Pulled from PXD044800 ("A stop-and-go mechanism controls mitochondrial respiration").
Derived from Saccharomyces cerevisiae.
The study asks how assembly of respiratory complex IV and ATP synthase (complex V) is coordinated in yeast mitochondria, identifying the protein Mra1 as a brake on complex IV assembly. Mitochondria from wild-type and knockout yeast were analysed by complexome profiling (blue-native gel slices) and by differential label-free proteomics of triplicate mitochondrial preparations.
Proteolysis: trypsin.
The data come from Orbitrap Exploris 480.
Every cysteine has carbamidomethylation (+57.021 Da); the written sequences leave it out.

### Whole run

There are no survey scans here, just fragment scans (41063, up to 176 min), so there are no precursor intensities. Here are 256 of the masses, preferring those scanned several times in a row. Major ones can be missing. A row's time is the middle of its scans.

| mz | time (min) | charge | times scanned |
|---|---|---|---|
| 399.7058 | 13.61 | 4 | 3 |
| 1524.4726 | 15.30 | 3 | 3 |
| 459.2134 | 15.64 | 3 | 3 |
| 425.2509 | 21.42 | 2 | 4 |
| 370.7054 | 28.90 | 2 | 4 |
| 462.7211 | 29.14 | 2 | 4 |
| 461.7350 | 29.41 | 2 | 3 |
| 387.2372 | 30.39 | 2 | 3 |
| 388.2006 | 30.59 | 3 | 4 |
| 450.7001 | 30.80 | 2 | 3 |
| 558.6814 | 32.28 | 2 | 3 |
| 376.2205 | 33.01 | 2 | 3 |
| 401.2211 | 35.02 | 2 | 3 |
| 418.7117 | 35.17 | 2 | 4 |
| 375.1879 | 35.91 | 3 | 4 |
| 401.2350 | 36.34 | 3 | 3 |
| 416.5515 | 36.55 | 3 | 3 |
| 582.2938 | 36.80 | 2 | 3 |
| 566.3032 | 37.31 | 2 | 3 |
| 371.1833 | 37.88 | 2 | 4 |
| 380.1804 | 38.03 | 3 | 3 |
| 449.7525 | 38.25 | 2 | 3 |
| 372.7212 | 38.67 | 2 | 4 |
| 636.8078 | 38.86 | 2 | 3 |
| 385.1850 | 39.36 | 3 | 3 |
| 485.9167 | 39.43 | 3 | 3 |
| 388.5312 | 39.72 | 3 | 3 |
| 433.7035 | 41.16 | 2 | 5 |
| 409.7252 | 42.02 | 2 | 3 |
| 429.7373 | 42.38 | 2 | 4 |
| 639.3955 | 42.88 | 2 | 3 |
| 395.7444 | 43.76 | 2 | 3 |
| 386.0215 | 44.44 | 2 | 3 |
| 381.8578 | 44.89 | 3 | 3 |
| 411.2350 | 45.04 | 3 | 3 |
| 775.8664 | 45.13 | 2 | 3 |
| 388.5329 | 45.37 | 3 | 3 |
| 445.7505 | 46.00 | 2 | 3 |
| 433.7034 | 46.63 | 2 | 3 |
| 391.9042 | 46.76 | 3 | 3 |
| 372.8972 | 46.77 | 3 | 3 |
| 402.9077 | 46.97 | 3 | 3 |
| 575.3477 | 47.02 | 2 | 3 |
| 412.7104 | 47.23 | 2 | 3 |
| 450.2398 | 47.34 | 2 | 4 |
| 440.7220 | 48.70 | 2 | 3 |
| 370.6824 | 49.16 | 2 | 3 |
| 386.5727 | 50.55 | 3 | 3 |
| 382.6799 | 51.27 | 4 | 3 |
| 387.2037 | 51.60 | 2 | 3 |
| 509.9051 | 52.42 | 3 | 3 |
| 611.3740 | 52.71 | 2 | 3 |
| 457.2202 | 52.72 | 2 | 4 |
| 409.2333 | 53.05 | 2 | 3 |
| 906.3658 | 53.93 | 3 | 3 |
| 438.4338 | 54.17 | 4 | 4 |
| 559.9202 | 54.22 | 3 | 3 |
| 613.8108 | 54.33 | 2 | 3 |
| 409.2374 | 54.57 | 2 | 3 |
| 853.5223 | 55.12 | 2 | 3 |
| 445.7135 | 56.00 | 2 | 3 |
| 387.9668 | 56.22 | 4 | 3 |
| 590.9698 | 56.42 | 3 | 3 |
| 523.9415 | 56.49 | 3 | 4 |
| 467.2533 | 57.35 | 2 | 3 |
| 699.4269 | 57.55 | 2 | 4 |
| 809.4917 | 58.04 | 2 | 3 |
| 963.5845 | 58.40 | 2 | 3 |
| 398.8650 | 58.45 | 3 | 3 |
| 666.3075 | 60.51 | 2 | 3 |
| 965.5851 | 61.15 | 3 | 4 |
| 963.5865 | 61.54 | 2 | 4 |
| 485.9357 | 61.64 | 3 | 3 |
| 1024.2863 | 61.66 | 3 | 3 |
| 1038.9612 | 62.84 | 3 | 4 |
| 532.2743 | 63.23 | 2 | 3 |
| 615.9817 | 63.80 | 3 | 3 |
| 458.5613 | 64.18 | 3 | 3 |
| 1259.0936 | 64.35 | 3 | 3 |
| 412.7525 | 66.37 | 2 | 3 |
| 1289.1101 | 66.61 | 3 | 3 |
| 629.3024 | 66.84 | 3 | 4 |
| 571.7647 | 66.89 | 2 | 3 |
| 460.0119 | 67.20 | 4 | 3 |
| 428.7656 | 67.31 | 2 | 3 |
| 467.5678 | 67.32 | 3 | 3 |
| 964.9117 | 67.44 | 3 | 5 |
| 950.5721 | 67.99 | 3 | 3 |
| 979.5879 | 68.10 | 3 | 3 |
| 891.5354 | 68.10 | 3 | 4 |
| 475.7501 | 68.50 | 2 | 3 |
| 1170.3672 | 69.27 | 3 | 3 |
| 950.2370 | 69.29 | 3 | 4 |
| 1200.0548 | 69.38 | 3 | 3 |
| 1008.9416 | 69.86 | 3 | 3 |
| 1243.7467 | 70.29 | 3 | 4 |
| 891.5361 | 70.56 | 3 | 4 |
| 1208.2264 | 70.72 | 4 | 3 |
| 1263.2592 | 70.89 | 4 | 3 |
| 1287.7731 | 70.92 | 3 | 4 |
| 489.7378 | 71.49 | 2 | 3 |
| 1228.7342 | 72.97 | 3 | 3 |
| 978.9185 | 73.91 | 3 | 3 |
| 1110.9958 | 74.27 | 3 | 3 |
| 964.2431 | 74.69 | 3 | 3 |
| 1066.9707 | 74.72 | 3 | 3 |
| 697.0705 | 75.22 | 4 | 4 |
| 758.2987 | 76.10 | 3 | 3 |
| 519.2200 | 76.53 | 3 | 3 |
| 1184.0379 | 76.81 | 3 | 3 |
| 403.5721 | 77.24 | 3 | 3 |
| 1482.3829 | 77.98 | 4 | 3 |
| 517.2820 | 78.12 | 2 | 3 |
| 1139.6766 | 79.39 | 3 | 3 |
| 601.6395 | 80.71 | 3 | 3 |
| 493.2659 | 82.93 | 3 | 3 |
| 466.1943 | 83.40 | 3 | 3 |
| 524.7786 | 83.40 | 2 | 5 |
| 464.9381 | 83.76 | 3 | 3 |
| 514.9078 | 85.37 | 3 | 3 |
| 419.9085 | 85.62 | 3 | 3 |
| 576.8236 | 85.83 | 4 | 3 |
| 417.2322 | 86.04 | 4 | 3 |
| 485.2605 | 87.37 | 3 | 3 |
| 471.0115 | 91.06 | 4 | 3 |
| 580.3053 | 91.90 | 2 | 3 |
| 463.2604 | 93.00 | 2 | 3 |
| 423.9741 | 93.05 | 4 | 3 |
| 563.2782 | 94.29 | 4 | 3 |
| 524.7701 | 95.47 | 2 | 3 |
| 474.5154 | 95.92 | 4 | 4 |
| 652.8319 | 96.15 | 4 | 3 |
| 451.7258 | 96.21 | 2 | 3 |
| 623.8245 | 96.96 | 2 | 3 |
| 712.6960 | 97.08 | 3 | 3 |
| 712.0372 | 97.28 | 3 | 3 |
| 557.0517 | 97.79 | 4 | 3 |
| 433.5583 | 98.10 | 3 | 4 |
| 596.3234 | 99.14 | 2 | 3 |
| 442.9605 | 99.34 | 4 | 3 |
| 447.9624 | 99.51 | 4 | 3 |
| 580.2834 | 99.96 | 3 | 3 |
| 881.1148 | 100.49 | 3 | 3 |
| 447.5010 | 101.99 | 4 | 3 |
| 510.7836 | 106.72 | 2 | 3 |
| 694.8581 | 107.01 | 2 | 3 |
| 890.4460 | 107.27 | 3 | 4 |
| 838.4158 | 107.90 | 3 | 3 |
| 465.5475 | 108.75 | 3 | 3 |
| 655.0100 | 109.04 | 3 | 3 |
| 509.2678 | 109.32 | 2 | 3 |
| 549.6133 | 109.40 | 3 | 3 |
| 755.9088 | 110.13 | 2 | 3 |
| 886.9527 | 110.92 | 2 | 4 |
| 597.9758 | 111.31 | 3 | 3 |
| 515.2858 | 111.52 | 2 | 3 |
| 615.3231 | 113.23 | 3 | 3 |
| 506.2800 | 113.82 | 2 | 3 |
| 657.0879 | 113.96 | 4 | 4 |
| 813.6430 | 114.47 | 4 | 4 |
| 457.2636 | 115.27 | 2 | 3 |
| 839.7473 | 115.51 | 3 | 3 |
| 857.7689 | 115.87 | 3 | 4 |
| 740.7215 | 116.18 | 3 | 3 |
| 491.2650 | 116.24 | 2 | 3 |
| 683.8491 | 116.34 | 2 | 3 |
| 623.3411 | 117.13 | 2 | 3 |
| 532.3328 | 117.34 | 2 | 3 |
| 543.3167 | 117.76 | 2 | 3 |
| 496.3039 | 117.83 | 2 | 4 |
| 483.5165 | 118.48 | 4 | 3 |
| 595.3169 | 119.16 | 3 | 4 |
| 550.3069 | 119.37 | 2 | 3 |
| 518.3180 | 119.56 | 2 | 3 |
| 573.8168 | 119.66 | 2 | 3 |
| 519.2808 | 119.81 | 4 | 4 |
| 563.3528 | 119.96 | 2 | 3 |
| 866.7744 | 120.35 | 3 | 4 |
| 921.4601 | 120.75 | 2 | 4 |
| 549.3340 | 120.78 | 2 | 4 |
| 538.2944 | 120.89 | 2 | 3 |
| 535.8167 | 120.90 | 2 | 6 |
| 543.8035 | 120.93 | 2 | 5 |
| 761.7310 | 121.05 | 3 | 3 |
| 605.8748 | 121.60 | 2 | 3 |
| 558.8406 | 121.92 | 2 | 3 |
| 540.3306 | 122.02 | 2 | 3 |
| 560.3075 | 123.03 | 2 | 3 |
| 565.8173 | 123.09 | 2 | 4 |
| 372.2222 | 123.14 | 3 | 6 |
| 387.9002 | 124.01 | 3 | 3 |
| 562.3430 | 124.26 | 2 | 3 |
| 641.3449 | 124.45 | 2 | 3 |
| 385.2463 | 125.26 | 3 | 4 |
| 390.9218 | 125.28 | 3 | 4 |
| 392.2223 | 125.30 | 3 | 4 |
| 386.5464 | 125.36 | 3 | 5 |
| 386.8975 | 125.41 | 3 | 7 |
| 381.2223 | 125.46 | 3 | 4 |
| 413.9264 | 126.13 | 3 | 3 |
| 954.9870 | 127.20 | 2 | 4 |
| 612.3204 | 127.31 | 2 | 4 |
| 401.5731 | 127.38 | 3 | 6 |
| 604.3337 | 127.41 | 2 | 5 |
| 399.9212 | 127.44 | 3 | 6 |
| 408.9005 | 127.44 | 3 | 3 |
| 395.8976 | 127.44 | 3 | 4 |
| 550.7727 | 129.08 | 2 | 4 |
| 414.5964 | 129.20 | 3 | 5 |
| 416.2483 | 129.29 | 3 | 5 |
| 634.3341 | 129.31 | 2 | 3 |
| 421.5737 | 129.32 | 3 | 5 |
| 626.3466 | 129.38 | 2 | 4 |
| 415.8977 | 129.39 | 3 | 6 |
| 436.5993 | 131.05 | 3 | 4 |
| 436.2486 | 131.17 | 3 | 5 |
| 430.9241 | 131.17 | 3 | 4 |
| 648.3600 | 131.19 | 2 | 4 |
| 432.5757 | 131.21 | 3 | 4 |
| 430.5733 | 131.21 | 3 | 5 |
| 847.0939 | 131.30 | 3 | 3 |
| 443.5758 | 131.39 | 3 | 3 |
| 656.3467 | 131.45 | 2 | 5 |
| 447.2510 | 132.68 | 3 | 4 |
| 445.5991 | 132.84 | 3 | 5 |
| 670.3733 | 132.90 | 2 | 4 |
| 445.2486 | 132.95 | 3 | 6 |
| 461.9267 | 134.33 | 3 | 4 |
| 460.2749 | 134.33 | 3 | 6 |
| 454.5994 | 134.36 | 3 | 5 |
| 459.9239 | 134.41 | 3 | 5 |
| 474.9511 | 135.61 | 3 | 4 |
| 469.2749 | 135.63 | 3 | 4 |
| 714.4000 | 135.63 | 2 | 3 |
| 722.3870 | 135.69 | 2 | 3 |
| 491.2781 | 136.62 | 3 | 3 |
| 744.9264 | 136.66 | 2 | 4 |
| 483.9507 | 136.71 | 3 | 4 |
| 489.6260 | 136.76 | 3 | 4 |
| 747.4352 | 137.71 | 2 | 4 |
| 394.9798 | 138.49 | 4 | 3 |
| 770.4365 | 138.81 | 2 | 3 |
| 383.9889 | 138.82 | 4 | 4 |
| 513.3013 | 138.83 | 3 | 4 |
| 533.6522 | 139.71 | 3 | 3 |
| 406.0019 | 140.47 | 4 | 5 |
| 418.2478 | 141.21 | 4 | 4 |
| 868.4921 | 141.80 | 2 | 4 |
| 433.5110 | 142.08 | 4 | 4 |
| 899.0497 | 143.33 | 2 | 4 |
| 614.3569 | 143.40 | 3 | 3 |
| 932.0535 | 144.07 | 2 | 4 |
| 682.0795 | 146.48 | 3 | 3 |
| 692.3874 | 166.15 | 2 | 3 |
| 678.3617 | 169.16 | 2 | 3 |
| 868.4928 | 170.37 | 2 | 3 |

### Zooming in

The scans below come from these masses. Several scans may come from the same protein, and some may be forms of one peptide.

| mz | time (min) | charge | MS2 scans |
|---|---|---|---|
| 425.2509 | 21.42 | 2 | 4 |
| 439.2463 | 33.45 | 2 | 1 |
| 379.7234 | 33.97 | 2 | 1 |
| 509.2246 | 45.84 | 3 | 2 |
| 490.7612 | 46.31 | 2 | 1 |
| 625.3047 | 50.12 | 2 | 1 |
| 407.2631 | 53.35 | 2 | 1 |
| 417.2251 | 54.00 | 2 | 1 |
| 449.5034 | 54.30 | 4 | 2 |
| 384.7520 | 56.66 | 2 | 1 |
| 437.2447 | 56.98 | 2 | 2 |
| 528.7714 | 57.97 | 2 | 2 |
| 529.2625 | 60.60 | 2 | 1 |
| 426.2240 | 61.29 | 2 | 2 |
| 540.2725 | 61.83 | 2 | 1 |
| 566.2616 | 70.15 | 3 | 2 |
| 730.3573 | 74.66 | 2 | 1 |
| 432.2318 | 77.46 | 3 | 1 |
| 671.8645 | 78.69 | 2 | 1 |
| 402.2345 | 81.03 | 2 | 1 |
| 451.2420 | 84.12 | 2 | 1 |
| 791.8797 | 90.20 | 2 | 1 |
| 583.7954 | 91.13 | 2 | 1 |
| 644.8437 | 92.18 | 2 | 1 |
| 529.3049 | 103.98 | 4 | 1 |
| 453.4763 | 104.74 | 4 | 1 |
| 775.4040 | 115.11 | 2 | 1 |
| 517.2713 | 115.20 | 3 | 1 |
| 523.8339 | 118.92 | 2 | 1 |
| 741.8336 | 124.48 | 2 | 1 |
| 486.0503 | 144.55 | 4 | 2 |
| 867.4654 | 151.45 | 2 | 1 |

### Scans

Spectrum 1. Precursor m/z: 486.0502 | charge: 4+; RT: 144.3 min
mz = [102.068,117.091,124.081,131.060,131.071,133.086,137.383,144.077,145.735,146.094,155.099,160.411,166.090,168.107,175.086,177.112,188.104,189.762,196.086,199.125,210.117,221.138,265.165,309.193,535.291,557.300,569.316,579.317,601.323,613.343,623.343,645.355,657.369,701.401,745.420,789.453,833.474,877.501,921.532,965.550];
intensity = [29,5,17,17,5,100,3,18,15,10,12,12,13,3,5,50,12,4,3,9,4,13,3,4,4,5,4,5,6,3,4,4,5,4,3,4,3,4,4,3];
Annotated peaks: none
Peptide call: no peptide assigned

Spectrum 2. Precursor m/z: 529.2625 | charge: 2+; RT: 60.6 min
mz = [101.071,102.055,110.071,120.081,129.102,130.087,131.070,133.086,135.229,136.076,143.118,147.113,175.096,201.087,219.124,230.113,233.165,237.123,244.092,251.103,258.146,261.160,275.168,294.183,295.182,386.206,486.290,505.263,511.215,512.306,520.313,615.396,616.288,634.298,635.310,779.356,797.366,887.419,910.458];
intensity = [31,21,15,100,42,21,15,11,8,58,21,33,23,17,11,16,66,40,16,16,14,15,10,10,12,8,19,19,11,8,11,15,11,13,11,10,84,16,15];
Annotated peaks:
mz,ion
101.071,imm(Q)
102.055,imm(E)
120.081,imm(F)
129.102,y1-H2O
130.087,y1-NH3
136.076,imm(Y)
147.113,y1
233.165,a2
258.146,y2-NH3
261.160,b2
275.168,y2
386.206,y3-H2O
505.263,y4
616.288,y5-H2O
634.298,y5
779.356,y6-H2O
797.366,y6
910.458,y7
Peptide call: FIYETQ(deam)QK
Estimated confidence: 0.85
Lower-ranked matches: FIYETQQ(deam)K (0.10)
Same sequence; the site is what is uncertain.
Protein: Small ribosomal subunit protein mS43 (MRP1, P10662)

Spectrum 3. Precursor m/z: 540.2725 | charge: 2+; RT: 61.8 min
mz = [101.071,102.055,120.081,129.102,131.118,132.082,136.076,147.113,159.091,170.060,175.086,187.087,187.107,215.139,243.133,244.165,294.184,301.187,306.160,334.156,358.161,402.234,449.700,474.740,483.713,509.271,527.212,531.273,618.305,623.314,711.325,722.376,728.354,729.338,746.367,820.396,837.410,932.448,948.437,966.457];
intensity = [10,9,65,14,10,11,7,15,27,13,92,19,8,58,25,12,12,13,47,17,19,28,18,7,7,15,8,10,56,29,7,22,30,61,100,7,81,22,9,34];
Annotated peaks:
mz,ion
101.071,imm(Q)
120.081,imm(F)
129.102,y1-H2O
147.113,y1
215.139,a2
243.133,b2
294.184,y2
358.161,b3
509.271,y4
531.273,prec-H2O^2+
623.314,y5
722.376,y6
837.410,y7
948.437,y8-H2O
966.457,y8
Peptide call: LQ(deam)DVNSQFK
Estimated confidence: 0.99
Lower-ranked matches: -
Protein: Mitochondrial 2-oxodicarboxylate carrier 1 (ODC1, Q03028)

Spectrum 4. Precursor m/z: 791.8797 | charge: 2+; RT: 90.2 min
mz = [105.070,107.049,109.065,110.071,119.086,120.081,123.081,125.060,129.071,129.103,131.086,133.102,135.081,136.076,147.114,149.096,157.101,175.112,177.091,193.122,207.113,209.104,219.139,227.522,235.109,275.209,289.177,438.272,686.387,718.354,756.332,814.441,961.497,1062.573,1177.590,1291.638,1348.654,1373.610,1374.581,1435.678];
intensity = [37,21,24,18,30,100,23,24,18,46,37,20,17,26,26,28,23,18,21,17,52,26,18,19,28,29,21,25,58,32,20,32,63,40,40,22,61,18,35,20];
Annotated peaks:
mz,ion
120.081,imm(F)
129.103,y1-H2O
136.076,imm(Y)
147.114,y1
207.113,a2
235.109,b2
275.209,y2
438.272,y3
686.387,y5
718.354,y12^2+
814.441,y6
1062.573,y8
1177.590,y9
1291.638,y10
1348.654,y11
1435.678,y12
Peptide call: FSGNDTFQTFYKK
Estimated confidence: 0.99
Lower-ranked matches: -
Protein: Mitochondrial 2-oxodicarboxylate carrier 1 (ODC1, Q03028)

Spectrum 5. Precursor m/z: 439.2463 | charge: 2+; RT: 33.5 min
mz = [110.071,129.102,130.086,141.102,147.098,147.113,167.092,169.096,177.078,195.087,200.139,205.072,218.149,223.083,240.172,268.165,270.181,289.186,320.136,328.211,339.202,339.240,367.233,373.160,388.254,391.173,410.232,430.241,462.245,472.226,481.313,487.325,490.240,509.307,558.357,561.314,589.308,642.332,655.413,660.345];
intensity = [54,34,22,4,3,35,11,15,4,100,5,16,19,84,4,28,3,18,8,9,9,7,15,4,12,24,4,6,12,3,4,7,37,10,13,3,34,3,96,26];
Annotated peaks:
mz,ion
110.071,imm(H)
129.102,y1-H2O
130.086,y1-NH3
141.102,int PA-CO
147.113,y1
169.096,int PA
195.087,a2
200.139,y2-H2O
205.072,b2-H2O
218.149,y2
223.083,b2
268.165,int PAV
270.181,int AVV
289.186,y3
320.136,b3
328.211,y7^2+
367.233,int PAVV
373.160,b4-H2O
388.254,y4
391.173,b4
430.241,prec-H2O^2+
462.245,a5
472.226,b5-H2O
487.325,y5
490.240,b5
509.307,int PAVVAA
558.357,y6
561.314,a6
589.308,b6
642.332,b7-H2O
655.413,y7
660.345,b7
Peptide call: (fo)-GHPAVVAAK
Estimated confidence: 0.90
Lower-ranked matches: -
Protein: Mitochondrial 2-oxodicarboxylate carrier 1 (ODC1, Q03028)

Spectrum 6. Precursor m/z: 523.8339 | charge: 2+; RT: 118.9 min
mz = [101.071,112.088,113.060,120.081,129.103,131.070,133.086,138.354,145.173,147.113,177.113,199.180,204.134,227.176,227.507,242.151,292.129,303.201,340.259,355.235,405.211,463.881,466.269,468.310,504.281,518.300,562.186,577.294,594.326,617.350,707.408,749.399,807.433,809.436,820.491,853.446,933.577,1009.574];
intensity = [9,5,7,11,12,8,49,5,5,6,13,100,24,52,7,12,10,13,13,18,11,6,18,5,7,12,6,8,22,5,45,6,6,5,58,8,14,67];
Annotated peaks:
mz,ion
101.071,imm(Q)
129.103,y1-H2O
147.113,y1
199.180,a2
204.134,y2
227.176,b2
242.151,int LQ
292.129,int QY
303.201,y3
340.259,b3
355.235,int LLQ
405.211,int LQY
466.269,y4
504.281,int LQYV
518.300,int LLQY
577.294,y5-NH3
594.326,y5
707.408,y6
820.491,y7
933.577,y8
Peptide call: LLLLQYVGK
Estimated confidence: 0.99
Lower-ranked matches: -
Protein: MIOREX complex component 5 (MRX5, P47007)

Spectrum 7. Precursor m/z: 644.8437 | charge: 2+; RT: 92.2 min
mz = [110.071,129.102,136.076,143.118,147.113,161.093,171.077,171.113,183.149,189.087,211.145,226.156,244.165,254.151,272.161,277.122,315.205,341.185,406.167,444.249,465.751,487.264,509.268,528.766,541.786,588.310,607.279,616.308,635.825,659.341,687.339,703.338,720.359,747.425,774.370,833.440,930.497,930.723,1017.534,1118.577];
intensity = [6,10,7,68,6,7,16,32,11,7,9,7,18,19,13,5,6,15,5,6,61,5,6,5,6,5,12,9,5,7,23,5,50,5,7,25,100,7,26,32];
Annotated peaks:
mz,ion
129.102,y1-H2O
143.118,a2
147.113,y1
161.093,int TS-CO
171.077,int TS-H2O
171.113,b2
183.149,int PI-CO
189.087,int TS
211.145,int PI
226.156,y2-H2O
244.165,y2
254.151,b3-H2O
272.161,b3
277.122,int LM(diox)
315.205,y3
341.185,b4-H2O
406.167,int LM(diox)E
444.249,y4
465.751,y8^2+
509.268,y9^2+
607.279,y5
687.339,int PILM(diox)EA
703.338,y6-NH3
720.359,y6
833.440,y7
930.497,y8
1017.534,y9
1118.577,y10
Peptide call: GITSPILM(diox)EAPK
Estimated confidence: 0.90
Lower-ranked matches: -
Protein: Mitochondrial 2-oxodicarboxylate carrier 1 (ODC1, Q03028)

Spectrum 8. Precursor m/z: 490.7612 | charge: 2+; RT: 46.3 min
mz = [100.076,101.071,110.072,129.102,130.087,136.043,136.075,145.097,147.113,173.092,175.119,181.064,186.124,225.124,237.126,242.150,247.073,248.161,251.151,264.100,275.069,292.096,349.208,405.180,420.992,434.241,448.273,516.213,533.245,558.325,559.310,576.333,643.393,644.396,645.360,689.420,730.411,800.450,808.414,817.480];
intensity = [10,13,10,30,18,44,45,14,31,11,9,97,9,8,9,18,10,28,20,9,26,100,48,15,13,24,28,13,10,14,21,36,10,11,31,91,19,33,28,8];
Annotated peaks:
mz,ion
101.071,imm(Q)
129.102,y1-H2O
130.087,y1-NH3
136.043,a1
147.113,y1
242.150,int QL
248.161,y2
264.100,a2
275.069,b2-NH3
292.096,b2
349.208,y3
405.180,b3
448.273,y4
516.213,b4-NH3
533.245,b4
558.325,y5-H2O
559.310,y5-NH3
576.333,y5
689.420,y6
800.450,y7-NH3
817.480,y7
Peptide call: M(diox)QLQVTTK
Estimated confidence: 0.90
Lower-ranked matches: -
Protein: Mitochondrial 2-oxodicarboxylate carrier 1 (ODC1, Q03028)

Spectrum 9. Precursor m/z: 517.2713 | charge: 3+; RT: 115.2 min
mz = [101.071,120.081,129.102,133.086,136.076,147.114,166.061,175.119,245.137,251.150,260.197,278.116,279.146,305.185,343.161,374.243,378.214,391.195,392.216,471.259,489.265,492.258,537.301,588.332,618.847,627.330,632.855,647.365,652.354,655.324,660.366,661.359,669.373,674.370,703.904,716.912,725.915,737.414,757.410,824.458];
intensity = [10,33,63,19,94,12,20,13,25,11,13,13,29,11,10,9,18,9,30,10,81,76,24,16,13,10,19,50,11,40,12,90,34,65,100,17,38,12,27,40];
Annotated peaks:
mz,ion
129.102,y1-H2O
136.076,imm(Y)
147.114,y1
166.061,b1
251.150,a2
260.197,y2
279.146,b2
374.243,y3
378.214,b3
391.195,int LYN
492.258,b4
537.301,y4
627.330,y11-H2O^2+
655.324,b5
737.414,y6
824.458,y7
Peptide call: (fo)-HIVNYASSLYNLK
Estimated confidence: 0.90
Lower-ranked matches: -
Protein: Small ribosomal subunit protein mS43 (MRP1, P10662)

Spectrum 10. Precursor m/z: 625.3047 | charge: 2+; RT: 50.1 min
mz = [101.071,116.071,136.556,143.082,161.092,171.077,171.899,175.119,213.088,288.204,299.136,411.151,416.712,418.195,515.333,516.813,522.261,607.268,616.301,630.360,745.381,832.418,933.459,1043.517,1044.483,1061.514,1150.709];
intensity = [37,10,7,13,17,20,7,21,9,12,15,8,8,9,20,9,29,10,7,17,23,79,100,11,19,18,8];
Annotated peaks:
mz,ion
101.071,imm(Q)
161.092,a2
171.077,b2-H2O
175.119,y1
288.204,y2
299.136,b3-H2O
416.712,y7^2+
418.195,b4
515.333,y4
522.261,y9-H2O^2+
616.301,prec-H2O^2+
630.360,y5
745.381,y6
832.418,y7
933.459,y8
1043.517,y9-H2O
1044.483,y9-NH3
1061.514,y9
Peptide call: STQTSDDNIIR
Estimated confidence: 0.99
Lower-ranked matches: -
Protein: Peroxisomal membrane protein PEX17 (PEX17, P40155)

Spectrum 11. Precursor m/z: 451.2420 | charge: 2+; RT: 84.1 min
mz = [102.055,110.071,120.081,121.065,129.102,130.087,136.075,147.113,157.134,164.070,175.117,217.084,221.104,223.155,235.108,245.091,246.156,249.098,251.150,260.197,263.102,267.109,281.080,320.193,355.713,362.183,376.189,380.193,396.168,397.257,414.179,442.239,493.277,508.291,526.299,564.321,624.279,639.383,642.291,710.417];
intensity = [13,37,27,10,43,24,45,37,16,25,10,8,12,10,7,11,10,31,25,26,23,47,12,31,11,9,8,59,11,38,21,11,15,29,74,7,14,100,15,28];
Annotated peaks:
mz,ion
102.055,imm(E)
110.071,imm(H)
129.102,y1-H2O
130.087,y1-NH3
136.075,imm(Y)
147.113,y1
164.070,a1
223.155,int HL-CO
235.108,a2
245.091,b2-H2O
249.098,int EH-H2O
251.150,int HL
260.197,y2
263.102,b2
267.109,int EH
320.193,y5^2+
355.713,y6^2+
362.183,int LEH-H2O
376.189,b3
380.193,int LEH
397.257,y3
442.239,prec-H2O^2+
493.277,int LEHL
508.291,y4-H2O
526.299,y4
624.279,b5-H2O
639.383,y5
642.291,b5
710.417,y6
Peptide call: (fo)-YALEHLK
Estimated confidence: 0.90
Lower-ranked matches: -
Protein: Small ribosomal subunit protein mS43 (MRP1, P10662)

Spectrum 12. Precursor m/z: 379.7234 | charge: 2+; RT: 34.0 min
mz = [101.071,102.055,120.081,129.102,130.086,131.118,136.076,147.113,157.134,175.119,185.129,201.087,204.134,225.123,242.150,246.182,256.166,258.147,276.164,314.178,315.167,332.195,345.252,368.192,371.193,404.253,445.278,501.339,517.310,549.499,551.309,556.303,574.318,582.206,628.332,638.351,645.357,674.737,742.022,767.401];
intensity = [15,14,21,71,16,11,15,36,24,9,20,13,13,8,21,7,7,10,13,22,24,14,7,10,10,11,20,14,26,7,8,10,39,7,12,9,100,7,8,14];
Annotated peaks:
mz,ion
101.071,imm(Q)
102.055,imm(E)
129.102,y1-H2O
130.086,y1-NH3
147.113,y1
157.134,a2
185.129,b2
201.087,int AE
204.134,y2
242.150,int IQ
314.178,y6-H2O^2+
315.167,y3-NH3
332.195,y3
371.193,int EIQ
445.278,y4
556.303,y5-H2O
574.318,y5
628.332,y6-NH3
645.357,y6
Peptide call: IAEIQGK
Estimated confidence: 0.99
Lower-ranked matches: -
Protein: Flavoprotein-like protein YCP4 (YCP4, P25349)

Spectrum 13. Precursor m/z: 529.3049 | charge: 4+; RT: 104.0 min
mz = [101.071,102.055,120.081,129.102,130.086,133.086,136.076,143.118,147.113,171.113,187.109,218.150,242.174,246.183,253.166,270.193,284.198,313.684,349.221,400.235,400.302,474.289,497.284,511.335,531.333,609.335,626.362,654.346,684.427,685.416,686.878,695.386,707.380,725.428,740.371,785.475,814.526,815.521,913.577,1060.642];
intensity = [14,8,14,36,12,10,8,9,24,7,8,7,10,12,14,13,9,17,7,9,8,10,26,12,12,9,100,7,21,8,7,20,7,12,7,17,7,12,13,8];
Annotated peaks:
mz,ion
101.071,imm(Q)
102.055,imm(E)
120.081,imm(F)
129.102,y1-H2O
130.086,y1-NH3
147.113,y1
246.183,y2
253.166,b2-NH3
270.193,b2
313.684,b5^2+
474.289,y4
511.335,b4
609.335,b5-NH3
626.362,b5
684.427,y6
686.878,y12-NH3^2+
695.386,y12^2+
707.380,b12-NH3^2+
725.428,b6
785.475,y7
913.577,y8
1060.642,y9
Peptide call: IRLQDVNSQFKTPIEVVK
Estimated confidence: 0.99
Lower-ranked matches: -
Protein: Mitochondrial 2-oxodicarboxylate carrier 1 (ODC1, Q03028)

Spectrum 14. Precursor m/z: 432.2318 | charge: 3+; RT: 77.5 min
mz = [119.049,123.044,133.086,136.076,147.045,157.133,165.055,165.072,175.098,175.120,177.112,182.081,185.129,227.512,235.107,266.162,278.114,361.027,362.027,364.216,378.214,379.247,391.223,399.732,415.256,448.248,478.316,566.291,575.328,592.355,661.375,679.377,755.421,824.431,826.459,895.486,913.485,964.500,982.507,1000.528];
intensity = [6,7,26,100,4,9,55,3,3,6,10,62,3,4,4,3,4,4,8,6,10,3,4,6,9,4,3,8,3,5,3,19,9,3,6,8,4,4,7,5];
Annotated peaks:
mz,ion
136.076,imm(Y)
182.081,y1
235.107,int YA
266.162,b2
278.114,int NY
378.214,b6^2+
379.247,b3
448.248,b8-H2O^2+
478.316,b4
575.328,b5-NH3
592.355,b5
755.421,b6
826.459,b7
895.486,b8-H2O
913.485,b8
982.507,b9-H2O
1000.528,b9
Peptide call: KHIVNYASSLY
Estimated confidence: 0.99
Lower-ranked matches: -
Protein: Small ribosomal subunit protein mS43 (MRP1, P10662)

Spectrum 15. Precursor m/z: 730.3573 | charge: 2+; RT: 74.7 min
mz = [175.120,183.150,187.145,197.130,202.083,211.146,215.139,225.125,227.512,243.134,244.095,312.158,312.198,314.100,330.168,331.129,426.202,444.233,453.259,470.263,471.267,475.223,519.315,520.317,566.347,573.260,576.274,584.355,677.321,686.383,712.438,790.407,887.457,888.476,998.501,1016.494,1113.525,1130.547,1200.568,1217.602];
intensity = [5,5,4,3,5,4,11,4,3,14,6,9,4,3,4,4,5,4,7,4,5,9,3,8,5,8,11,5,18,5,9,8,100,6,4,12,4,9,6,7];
Annotated peaks:
mz,ion
175.120,y1
183.150,int PL-CO
202.083,int SN
211.146,int PL
215.139,a2
225.125,b2-H2O
243.134,b2
244.095,int NE
312.158,b3-H2O
330.168,b3
426.202,b4-H2O
444.233,y8^2+
470.263,int PLTTG
475.223,y4
576.274,y5
677.321,y6
790.407,y7
887.457,y8
998.501,y9-H2O
1016.494,y9
1113.525,y10-NH3
1130.547,y10
Peptide call: (fo)-TISNEPLTTGNER
Estimated confidence: 0.85
Lower-ranked matches: something unlisted (0.15)
Protein: Small ribosomal subunit protein mS43 (MRP1, P10662)

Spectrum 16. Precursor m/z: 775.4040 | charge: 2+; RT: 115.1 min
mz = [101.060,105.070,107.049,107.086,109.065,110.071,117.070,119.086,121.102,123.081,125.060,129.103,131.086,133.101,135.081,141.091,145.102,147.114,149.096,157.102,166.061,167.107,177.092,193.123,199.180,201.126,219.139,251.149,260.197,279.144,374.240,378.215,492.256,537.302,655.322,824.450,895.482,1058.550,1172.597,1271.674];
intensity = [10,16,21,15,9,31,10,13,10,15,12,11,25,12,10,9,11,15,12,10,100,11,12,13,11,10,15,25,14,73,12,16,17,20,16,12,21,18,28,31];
The same neutral mass as scan 9, at another charge and at about the same time. Recurring here: scan 9's b3, b4, b5, y1, y2, y3, y4 and y7.
Annotated peaks:
mz,ion
110.071,imm(H)
129.103,y1-H2O
147.114,y1
166.061,b1
251.149,a2
260.197,y2
279.144,b2
374.240,y3
378.215,b3
492.256,b4
537.302,y4
655.322,b5
824.450,y7
895.482,y8
1058.550,y9
1172.597,y10
1271.674,y11
Peptide call: (fo)-HIVNYASSLYNLK
Estimated confidence: 0.90
Lower-ranked matches: -
Protein: Small ribosomal subunit protein mS43 (MRP1, P10662)

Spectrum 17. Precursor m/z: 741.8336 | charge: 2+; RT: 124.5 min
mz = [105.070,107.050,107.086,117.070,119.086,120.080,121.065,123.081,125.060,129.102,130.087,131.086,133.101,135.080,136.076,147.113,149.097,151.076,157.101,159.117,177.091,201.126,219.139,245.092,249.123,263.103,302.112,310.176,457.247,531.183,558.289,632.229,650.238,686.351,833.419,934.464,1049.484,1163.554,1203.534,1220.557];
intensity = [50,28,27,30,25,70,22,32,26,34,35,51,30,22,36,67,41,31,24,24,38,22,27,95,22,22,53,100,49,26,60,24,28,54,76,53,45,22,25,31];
Annotated peaks:
mz,ion
120.080,imm(F)
129.102,y1-H2O
130.087,y1-NH3
136.076,imm(Y)
147.113,y1
245.092,b2-H2O
249.123,int TF
263.103,b2
302.112,b3-H2O
310.176,y2
457.247,y3
531.183,b5-H2O
558.289,y4
632.229,b6-H2O
650.238,b6
686.351,y5
833.419,y6
934.464,y7
1049.484,y8
1163.554,y9
1203.534,y10-NH3
1220.557,y10
Peptide call: (fo)-FSGNDTFQTFYK
Estimated confidence: 0.80
Lower-ranked matches: FS(fo)GNDTFQTFYK (0.10)
Same sequence; the site is what is uncertain.
Protein: Mitochondrial 2-oxodicarboxylate carrier 1 (ODC1, Q03028)

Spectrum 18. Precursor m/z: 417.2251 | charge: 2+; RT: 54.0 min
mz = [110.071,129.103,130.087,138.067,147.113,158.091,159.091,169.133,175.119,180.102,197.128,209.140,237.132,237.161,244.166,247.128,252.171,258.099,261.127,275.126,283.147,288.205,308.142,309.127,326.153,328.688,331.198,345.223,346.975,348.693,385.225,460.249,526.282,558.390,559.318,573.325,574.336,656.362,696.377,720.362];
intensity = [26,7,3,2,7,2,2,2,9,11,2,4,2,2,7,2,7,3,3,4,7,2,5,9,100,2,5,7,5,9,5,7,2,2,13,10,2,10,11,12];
Annotated peaks:
mz,ion
129.103,y1-H2O
130.087,y1-NH3
147.113,y1
197.128,b2-CH4SO
244.166,y2
261.127,b2
331.198,y3
385.225,prec-CH4SO^2+
573.325,y5
656.362,y6-CH4SO
720.362,y6
Peptide call: IM(ox)LESPK
Estimated confidence: 0.99
Lower-ranked matches: -
Protein: MIOREX complex component 5 (MRX5, P47007)

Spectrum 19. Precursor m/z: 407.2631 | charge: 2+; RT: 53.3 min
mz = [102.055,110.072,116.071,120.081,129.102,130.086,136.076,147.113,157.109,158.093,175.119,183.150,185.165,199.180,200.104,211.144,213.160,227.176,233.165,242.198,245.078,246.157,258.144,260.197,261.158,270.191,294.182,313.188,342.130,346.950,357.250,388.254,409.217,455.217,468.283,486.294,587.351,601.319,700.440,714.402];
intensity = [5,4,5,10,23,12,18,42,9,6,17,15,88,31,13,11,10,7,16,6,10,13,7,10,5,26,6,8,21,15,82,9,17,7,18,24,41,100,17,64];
Annotated peaks:
mz,ion
129.102,y1-H2O
130.086,y1-NH3
147.113,y1
199.180,a2
227.176,b2
258.144,y2-NH3
294.182,y5^2+
313.188,int IAQ
388.254,y3
587.351,y5
700.440,y6
Peptide call: IIAQLQK
Estimated confidence: 0.50
Lower-ranked matches: something unlisted (0.50)
Protein: Peroxisomal membrane protein PEX17 (PEX17, P40155), if the peptide is right
Further peaks fit a co-eluting peptide: VIDEPIK [z=2] - b2 213.160, y2 260.197, y3 357.250, y4 486.294, y5 601.319, y6 714.402

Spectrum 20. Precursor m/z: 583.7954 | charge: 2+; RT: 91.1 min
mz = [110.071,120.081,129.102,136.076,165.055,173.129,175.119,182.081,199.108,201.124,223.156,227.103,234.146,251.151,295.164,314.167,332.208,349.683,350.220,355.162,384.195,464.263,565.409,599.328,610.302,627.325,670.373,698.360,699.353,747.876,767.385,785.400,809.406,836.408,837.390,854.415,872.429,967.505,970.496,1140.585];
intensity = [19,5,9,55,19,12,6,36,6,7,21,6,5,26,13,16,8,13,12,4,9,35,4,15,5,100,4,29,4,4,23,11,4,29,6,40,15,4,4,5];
Relative to scan 14, the neutral mass is about 128.10 Da lighter. Recurring here: scan 14's y1. Shifted by that mass, divided by the ion's charge: that scan's b3 to 251.151 (b2 here), b4 to 350.220 (b3 here), b5 to 464.263 (b4 here), b6 to 627.325 (b5 here), b6^2+ to 314.167 (b5^2+ here).
Annotated peaks:
mz,ion
110.071,imm(H)
136.076,imm(Y)
173.129,int SL-CO
182.081,y1
201.124,int SL
223.156,a2
251.151,b2
295.164,y2
314.167,b5^2+
332.208,b3-H2O
349.683,b6^2+
350.220,b3
384.195,b7-H2O^2+
464.263,b4
599.328,a5
610.302,b5-NH3
627.325,b5
670.373,a6
698.360,b6
767.385,b7-H2O
785.400,b7
854.415,b8-H2O
872.429,b8
967.505,b9-H2O
Peptide call: HIVNYASSLY
Estimated confidence: 0.99
Lower-ranked matches: -
Protein: Small ribosomal subunit protein mS43 (MRP1, P10662)

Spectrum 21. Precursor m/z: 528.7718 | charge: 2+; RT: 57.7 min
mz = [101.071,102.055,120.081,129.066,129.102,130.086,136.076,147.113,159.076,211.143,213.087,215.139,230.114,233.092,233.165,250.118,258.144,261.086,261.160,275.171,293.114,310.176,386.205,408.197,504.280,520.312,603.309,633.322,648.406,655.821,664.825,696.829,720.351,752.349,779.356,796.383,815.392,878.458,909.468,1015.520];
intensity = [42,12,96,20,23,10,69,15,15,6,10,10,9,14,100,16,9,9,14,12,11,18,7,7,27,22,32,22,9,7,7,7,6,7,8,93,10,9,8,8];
Compared with scan 2, the neutral mass is about 0.98 Da lighter. Shared peaks include that scan's b2, y1 and y2. Moved by the same mass: scan 2's y4 to 504.280, y5 to 633.322, y6 to 796.383, y7 to 909.468.
Annotated peaks:
mz,ion
101.071,imm(Q)
102.055,imm(E)
120.081,imm(F)
129.102,y1-H2O
130.086,y1-NH3
136.076,imm(Y)
147.113,y1
230.114,int TQ
233.165,a2
258.144,y2-NH3
261.160,b2
275.171,y2
293.114,int YE
386.205,y3-NH3
504.280,y4
633.322,y5
779.356,y6-NH3
796.383,y6
909.468,y7
Peptide call: FIYETQQK
Estimated confidence: 0.99
Lower-ranked matches: -
Protein: Small ribosomal subunit protein mS43 (MRP1, P10662)

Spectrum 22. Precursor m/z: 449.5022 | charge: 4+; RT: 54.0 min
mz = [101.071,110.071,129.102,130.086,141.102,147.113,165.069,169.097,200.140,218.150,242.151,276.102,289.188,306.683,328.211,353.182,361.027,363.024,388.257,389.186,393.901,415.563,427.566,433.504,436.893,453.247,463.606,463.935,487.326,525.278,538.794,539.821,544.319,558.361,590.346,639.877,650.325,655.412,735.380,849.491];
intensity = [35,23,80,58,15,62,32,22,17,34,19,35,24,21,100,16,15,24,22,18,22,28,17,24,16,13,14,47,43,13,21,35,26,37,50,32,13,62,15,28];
Compared with scan 5, the neutral mass is about 917.50 Da heavier. The peaks in common include scan 5's y1, y2, y3, y4, y5, y6, y7 and y7^2+.
Annotated peaks:
mz,ion
101.071,imm(Q)
110.071,imm(H)
129.102,y1-H2O
130.086,y1-NH3
141.102,int PA-CO
147.113,y1
169.097,int PA
200.140,y2-H2O
218.150,y2
242.151,int QL
276.102,b2
289.188,y3
328.211,y7^2+
388.257,y4
389.186,b3
393.901,y12^3+
433.504,prec-CH4SO^4+
436.893,b12^3+
453.247,b4-CH4SO
487.326,y5
539.821,y11^2+
558.361,y6
590.346,y12^2+
639.877,y13^2+
655.412,y7
849.491,y9
Peptide call: M(ox)QLQVTTKGHPAVVAAK
Estimated confidence: 0.99
Lower-ranked matches: -
Protein: Mitochondrial 2-oxodicarboxylate carrier 1 (ODC1, Q03028)

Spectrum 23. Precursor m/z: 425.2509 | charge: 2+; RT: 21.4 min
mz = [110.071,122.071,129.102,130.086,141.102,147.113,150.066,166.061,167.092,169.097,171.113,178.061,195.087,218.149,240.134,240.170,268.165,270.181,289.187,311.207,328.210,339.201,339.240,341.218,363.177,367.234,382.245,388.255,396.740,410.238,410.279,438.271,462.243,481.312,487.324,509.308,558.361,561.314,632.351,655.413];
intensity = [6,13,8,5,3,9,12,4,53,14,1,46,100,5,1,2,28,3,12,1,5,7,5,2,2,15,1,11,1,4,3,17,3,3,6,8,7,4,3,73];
Compared with scan 5, this peptide measures about 27.99 Da lighter. Shared peaks include scan 5's y1, y2, y3, y4, y5, y6, y7 and y7^2+. Shifted by that mass: that scan's b2 to 195.087, b4 to 363.177, b5 to 462.243, b6 to 561.314, b7 to 632.351.
Annotated peaks:
mz,ion
110.071,imm(H)
129.102,y1-H2O
130.086,y1-NH3
141.102,int PA-CO
147.113,y1
167.092,a2
169.097,int PA
171.113,int AV
195.087,b2
218.149,y2
268.165,int PAV
270.181,int AVV
289.187,y3
328.210,y7^2+
341.218,int AVVA
363.177,b4
367.234,int PAVV
388.255,y4
396.740,y8^2+
438.271,int PAVVA
462.243,b5
487.324,y5
509.308,int PAVVAA
558.361,y6
561.314,b6
632.351,b7
655.413,y7
Peptide call: GHPAVVAAK
Estimated confidence: 0.99
Lower-ranked matches: -
Protein: Mitochondrial 2-oxodicarboxylate carrier 1 (ODC1, Q03028)

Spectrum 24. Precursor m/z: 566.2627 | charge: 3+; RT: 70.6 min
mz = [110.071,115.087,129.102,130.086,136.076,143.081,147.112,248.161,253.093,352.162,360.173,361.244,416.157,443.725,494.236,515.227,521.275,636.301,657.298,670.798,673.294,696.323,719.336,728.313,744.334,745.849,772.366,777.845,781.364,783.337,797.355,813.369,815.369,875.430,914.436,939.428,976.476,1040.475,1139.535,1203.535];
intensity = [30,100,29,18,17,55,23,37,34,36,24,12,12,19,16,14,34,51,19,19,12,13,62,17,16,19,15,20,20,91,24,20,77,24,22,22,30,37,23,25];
Annotated peaks:
mz,ion
110.071,imm(H)
115.087,a2
129.102,y1-H2O
130.086,y1-NH3
136.076,imm(Y)
143.081,b2
147.112,y1
248.161,y2
253.093,int DH
352.162,int VDH
361.244,y3
416.157,int DHY
494.236,b5
515.227,int VDHY
521.275,y4
636.301,y5
657.298,b6
670.798,y11^2+
719.336,y6-CH4SO
728.313,y12^2+
745.849,y13-CH4SO^2+
777.845,y13^2+
781.364,y14-CH4SO^2+
783.337,y6
797.355,b8-H2O
813.369,y14^2+
815.369,b8
875.430,y8-CH4SO
914.436,b9
939.428,y8
976.476,y9-CH4SO
1040.475,y9
1139.535,y10-CH4SO
1203.535,y10
Peptide call: AAVDHYTGVM(ox)DCLTK
Estimated confidence: 0.99
Lower-ranked matches: -
Protein: Mitochondrial 2-oxodicarboxylate carrier 1 (ODC1, Q03028)

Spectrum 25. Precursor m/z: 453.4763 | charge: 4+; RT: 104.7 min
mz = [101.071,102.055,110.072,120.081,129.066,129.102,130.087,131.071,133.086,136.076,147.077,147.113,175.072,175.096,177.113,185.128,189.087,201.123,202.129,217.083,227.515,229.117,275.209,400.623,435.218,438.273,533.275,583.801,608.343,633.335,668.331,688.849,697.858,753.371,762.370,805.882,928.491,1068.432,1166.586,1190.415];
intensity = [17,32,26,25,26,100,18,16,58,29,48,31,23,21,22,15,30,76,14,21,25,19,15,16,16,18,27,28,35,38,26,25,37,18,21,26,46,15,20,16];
Annotated peaks:
mz,ion
102.055,imm(E)
110.072,imm(H)
120.081,imm(F)
129.102,y1-H2O
130.087,y1-NH3
136.076,imm(Y)
147.077,int SS-CO
147.113,y1
175.072,int SS
189.087,int SE-CO
201.123,b2
217.083,int SE
229.117,int EV
275.209,y2
438.273,y3
533.275,y8^2+
583.801,y9^2+
633.335,y10^2+
668.331,y5
688.849,y11-H2O^2+
697.858,y11^2+
753.371,y12-H2O^2+
762.370,y12^2+
805.882,y13^2+
928.491,y7
1166.586,y9
Peptide call: ISSEEVTHFIDDYKK
Estimated confidence: 0.99
Lower-ranked matches: -
Protein: Uncharacterized protein YBL059W (YBL059W, P34224)

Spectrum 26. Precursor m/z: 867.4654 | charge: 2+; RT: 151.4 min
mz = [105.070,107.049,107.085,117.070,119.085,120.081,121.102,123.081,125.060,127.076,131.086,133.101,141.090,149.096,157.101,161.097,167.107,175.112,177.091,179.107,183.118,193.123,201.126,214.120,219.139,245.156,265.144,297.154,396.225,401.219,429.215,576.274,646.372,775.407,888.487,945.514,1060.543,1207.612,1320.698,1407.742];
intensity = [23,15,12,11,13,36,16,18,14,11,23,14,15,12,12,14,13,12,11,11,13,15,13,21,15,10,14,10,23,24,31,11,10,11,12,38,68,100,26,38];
Annotated peaks:
mz,ion
120.081,imm(F)
214.120,b3
396.225,b5-H2O
401.219,int TIW
646.372,y5
775.407,y6
888.487,y7
945.514,y8
1060.543,y9
1207.612,y10
1320.698,y11
1407.742,y12
Peptide call: GGVLSLFN(deam)GLEATIWR
Estimated confidence: 0.99
Lower-ranked matches: -
Protein: Mitochondrial 2-oxodicarboxylate carrier 1 (ODC1, Q03028)

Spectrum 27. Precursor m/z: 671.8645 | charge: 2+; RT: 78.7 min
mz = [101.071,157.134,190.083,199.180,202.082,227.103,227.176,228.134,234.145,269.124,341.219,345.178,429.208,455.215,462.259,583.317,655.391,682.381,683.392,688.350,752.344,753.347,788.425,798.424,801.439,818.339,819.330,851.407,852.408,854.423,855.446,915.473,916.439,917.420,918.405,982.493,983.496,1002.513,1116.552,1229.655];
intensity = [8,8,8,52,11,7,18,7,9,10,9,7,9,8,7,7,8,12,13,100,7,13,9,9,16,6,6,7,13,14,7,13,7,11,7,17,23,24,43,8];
Annotated peaks:
mz,ion
199.180,a2
202.082,int NS
227.103,int PE
227.176,b2
228.134,int LN
234.145,y2
341.219,b3
345.178,y3-H2O
429.208,int LNSN
455.215,int PEVE
462.259,y4
688.350,y6
801.439,y7
915.473,y8
1002.513,y9
1116.552,y10
1229.655,y11
Peptide call: ILNSNLPEVESK
Estimated confidence: 0.99
Lower-ranked matches: -
Protein: MIOREX complex component 5 (MRX5, P47007)

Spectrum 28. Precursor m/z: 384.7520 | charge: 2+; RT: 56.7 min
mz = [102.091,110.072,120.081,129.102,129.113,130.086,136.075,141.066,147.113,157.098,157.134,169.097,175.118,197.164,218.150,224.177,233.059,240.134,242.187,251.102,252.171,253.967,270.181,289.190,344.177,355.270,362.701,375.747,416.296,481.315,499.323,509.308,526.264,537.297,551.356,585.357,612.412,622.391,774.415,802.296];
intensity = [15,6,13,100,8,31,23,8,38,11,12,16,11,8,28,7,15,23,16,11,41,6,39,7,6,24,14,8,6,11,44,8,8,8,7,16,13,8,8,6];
Annotated peaks:
mz,ion
129.102,a1
130.086,y1-NH3
147.113,y1
157.098,b1
169.097,int PA
218.150,y2
240.134,int PAA
242.187,a2
252.171,b2-H2O
270.181,b2
289.190,y3
355.270,a3
375.747,prec-H2O^2+
499.323,y5
551.356,b5
612.412,y6
622.391,b6
Peptide call: (fo)-KLLPAAK
Estimated confidence: 0.85
Lower-ranked matches: something unlisted (0.15)
Protein: Mitochondrial 2-oxodicarboxylate carrier 1 (ODC1, Q03028)

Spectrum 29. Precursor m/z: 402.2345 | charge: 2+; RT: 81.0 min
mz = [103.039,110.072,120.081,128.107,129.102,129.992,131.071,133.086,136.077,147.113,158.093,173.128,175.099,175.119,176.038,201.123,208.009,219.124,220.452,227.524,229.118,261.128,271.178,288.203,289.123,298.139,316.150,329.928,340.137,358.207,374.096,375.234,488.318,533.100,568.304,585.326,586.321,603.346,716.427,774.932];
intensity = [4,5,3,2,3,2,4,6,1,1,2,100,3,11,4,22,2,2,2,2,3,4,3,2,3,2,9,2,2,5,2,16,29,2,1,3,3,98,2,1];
Annotated peaks:
mz,ion
158.093,y1-NH3
173.128,a2
175.119,y1
201.123,b2
229.118,int LD
271.178,y2-NH3
288.203,y2
298.139,b3-H2O
316.150,b3
358.207,y3-NH3
375.234,y3
488.318,y4
586.321,y5-NH3
603.346,y5
716.427,y6
Peptide call: SLDISIR
Estimated confidence: 0.99
Lower-ranked matches: -
Protein: MIOREX complex component 5 (MRX5, P47007)

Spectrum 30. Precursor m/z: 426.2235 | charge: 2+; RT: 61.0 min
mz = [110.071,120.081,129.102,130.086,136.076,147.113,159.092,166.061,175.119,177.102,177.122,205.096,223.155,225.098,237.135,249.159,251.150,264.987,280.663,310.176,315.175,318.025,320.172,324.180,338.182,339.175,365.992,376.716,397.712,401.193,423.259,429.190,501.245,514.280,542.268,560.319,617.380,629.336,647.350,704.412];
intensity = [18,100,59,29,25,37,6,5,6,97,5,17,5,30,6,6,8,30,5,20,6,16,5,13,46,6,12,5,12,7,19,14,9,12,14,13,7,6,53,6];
Annotated peaks:
mz,ion
110.071,imm(H)
120.081,imm(F)
129.102,y1-H2O
130.086,y1-NH3
136.076,imm(Y)
147.113,y1
177.102,a2
205.096,b2
223.155,int HL-CO
225.098,int SH
251.150,int HL
280.663,y4^2+
310.176,y2
315.175,y5-H2O^2+
320.172,int SHL-H2O
324.180,y5^2+
338.182,int SHL
397.712,y6^2+
401.193,a4
423.259,y3
429.190,b4
501.245,int SHLY
514.280,a5
542.268,b5
560.319,y4
629.336,y5-H2O
647.350,y5
Peptide call: GFSHLYK
Estimated confidence: 0.99
Lower-ranked matches: -
Protein: Mitochondrial 2-oxodicarboxylate carrier 1 (ODC1, Q03028)

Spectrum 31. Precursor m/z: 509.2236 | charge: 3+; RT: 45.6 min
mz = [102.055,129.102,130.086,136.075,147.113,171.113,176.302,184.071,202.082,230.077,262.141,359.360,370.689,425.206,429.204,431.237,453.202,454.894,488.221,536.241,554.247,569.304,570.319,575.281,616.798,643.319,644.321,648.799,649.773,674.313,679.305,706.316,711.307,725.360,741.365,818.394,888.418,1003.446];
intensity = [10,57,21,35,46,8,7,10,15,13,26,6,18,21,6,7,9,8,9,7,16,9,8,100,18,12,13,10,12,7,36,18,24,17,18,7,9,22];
Annotated peaks:
mz,ion
102.055,imm(E)
129.102,y1-H2O
130.086,y1-NH3
136.075,imm(Y)
147.113,y1
202.082,a2
230.077,b2
262.141,y2
425.206,y3
536.241,y4-H2O
554.247,y4
575.281,y9^2+
616.798,y10-CH4SO^2+
648.799,y10^2+
674.313,y11-CH4SO^2+
706.316,y11^2+
725.360,int PNRDIE
Peptide call: NDM(ox)PNRDIEYDK
Estimated confidence: 0.99
Lower-ranked matches: -
Protein: Small ribosomal subunit protein mS43 (MRP1, P10662)

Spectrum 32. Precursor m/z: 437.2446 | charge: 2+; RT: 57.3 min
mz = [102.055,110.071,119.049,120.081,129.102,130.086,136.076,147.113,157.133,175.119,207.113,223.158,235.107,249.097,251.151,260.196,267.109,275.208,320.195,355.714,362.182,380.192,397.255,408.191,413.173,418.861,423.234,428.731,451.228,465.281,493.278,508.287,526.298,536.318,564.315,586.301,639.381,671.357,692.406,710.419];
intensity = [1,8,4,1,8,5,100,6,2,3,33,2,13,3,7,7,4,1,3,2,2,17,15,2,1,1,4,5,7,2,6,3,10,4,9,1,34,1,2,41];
Relative to scan 11, the neutral mass is about 27.99 Da lighter. The peaks in common include scan 11's y1, y2, y3, y4, y5, y5^2+, y6 and y6^2+. Moved by the same mass: scan 11's b2 to 235.107.
Annotated peaks:
mz,ion
102.055,imm(E)
110.071,imm(H)
129.102,y1-H2O
130.086,y1-NH3
136.076,imm(Y)
147.113,y1
207.113,a2
235.107,b2
249.097,int EH-H2O
251.151,int HL
260.196,y2
267.109,int EH
320.195,y5^2+
355.714,y6^2+
362.182,int LEH-H2O
380.192,int LEH
397.255,y3
428.731,prec-NH3^2+
451.228,int ALEH
493.278,int LEHL
508.287,y4-H2O
526.298,y4
639.381,y5
692.406,y6-H2O
710.419,y6
Peptide call: YALEHLK
Estimated confidence: 0.99
Lower-ranked matches: -
Protein: Small ribosomal subunit protein mS43 (MRP1, P10662)

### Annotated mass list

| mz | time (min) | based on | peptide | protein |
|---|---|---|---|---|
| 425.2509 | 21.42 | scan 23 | GHPAVVAAK | ODC1 |
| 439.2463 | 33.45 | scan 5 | (fo)-GHPAVVAAK | ODC1 |
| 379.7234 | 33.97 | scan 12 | IAEIQGK | YCP4 |
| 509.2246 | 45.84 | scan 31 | NDM(ox)PNRDIEYDK | MRP1 |
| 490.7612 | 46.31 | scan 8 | M(diox)QLQVTTK | ODC1 |
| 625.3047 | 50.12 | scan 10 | STQTSDDNIIR | PEX17 |
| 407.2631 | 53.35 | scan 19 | IIAQLQK (uncertain) | PEX17, if the peptide is right |
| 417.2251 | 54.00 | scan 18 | IM(ox)LESPK | MRX5 |
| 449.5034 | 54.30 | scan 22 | M(ox)QLQVTTKGHPAVVAAK | ODC1 |
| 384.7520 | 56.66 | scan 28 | (fo)-KLLPAAK | ODC1 |
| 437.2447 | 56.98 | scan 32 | YALEHLK | MRP1 |
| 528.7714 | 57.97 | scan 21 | FIYETQQK | MRP1 |
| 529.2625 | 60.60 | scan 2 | FIYETQ(deam)QK (site uncertain) | MRP1 |
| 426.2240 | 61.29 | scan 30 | GFSHLYK | ODC1 |
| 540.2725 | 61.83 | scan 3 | LQ(deam)DVNSQFK | ODC1 |
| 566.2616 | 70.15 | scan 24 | AAVDHYTGVM(ox)DCLTK | ODC1 |
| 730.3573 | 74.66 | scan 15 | (fo)-TISNEPLTTGNER | MRP1 |
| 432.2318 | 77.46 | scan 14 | KHIVNYASSLY | MRP1 |
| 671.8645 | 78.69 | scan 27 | ILNSNLPEVESK | MRX5 |
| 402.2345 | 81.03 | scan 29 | SLDISIR | MRX5 |
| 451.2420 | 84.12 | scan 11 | (fo)-YALEHLK | MRP1 |
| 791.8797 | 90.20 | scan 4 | FSGNDTFQTFYKK | ODC1 |
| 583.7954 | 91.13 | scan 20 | HIVNYASSLY | MRP1 |
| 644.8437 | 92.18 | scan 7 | GITSPILM(diox)EAPK | ODC1 |
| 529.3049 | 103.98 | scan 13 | IRLQDVNSQFKTPIEVVK | ODC1 |
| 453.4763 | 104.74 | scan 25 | ISSEEVTHFIDDYKK | YBL059W |
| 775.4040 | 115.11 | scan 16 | (fo)-HIVNYASSLYNLK | MRP1 |
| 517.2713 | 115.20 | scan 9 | (fo)-HIVNYASSLYNLK | MRP1 |
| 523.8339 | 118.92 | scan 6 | LLLLQYVGK | MRX5 |
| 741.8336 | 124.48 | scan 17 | (fo)-FSGNDTFQTFYK (site uncertain) | ODC1 |
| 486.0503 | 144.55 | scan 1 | unassigned | - |
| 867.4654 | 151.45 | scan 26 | GGVLSLFN(deam)GLEATIWR | ODC1 |

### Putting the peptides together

- Scans 2, 9, 11, 14, 15, 16, 20, 21, 31 and 32: 7 peptides of Small ribosomal subunit protein mS43 (MRP1, P10662). These scans cover residues 17-23, 78-91, 125-137, 184-195 and 251-258 of its 321 residues.
- Scans 3, 4, 5, 7, 8, 13, 17, 22, 23, 24, 26, 28 and 30: 12 peptides of Mitochondrial 2-oxodicarboxylate carrier 1 (ODC1, Q03028). These scans cover residues 39-70, 76-94, 99-111, 148-165, 171-186 and 203-209 of its 310 residues.
- Scans 6, 18, 27 and 29: 4 peptides of MIOREX complex component 5 (MRX5, P47007). These scans cover residues 72-83, 128-136, 313-319 and 334-340 of its 382 residues.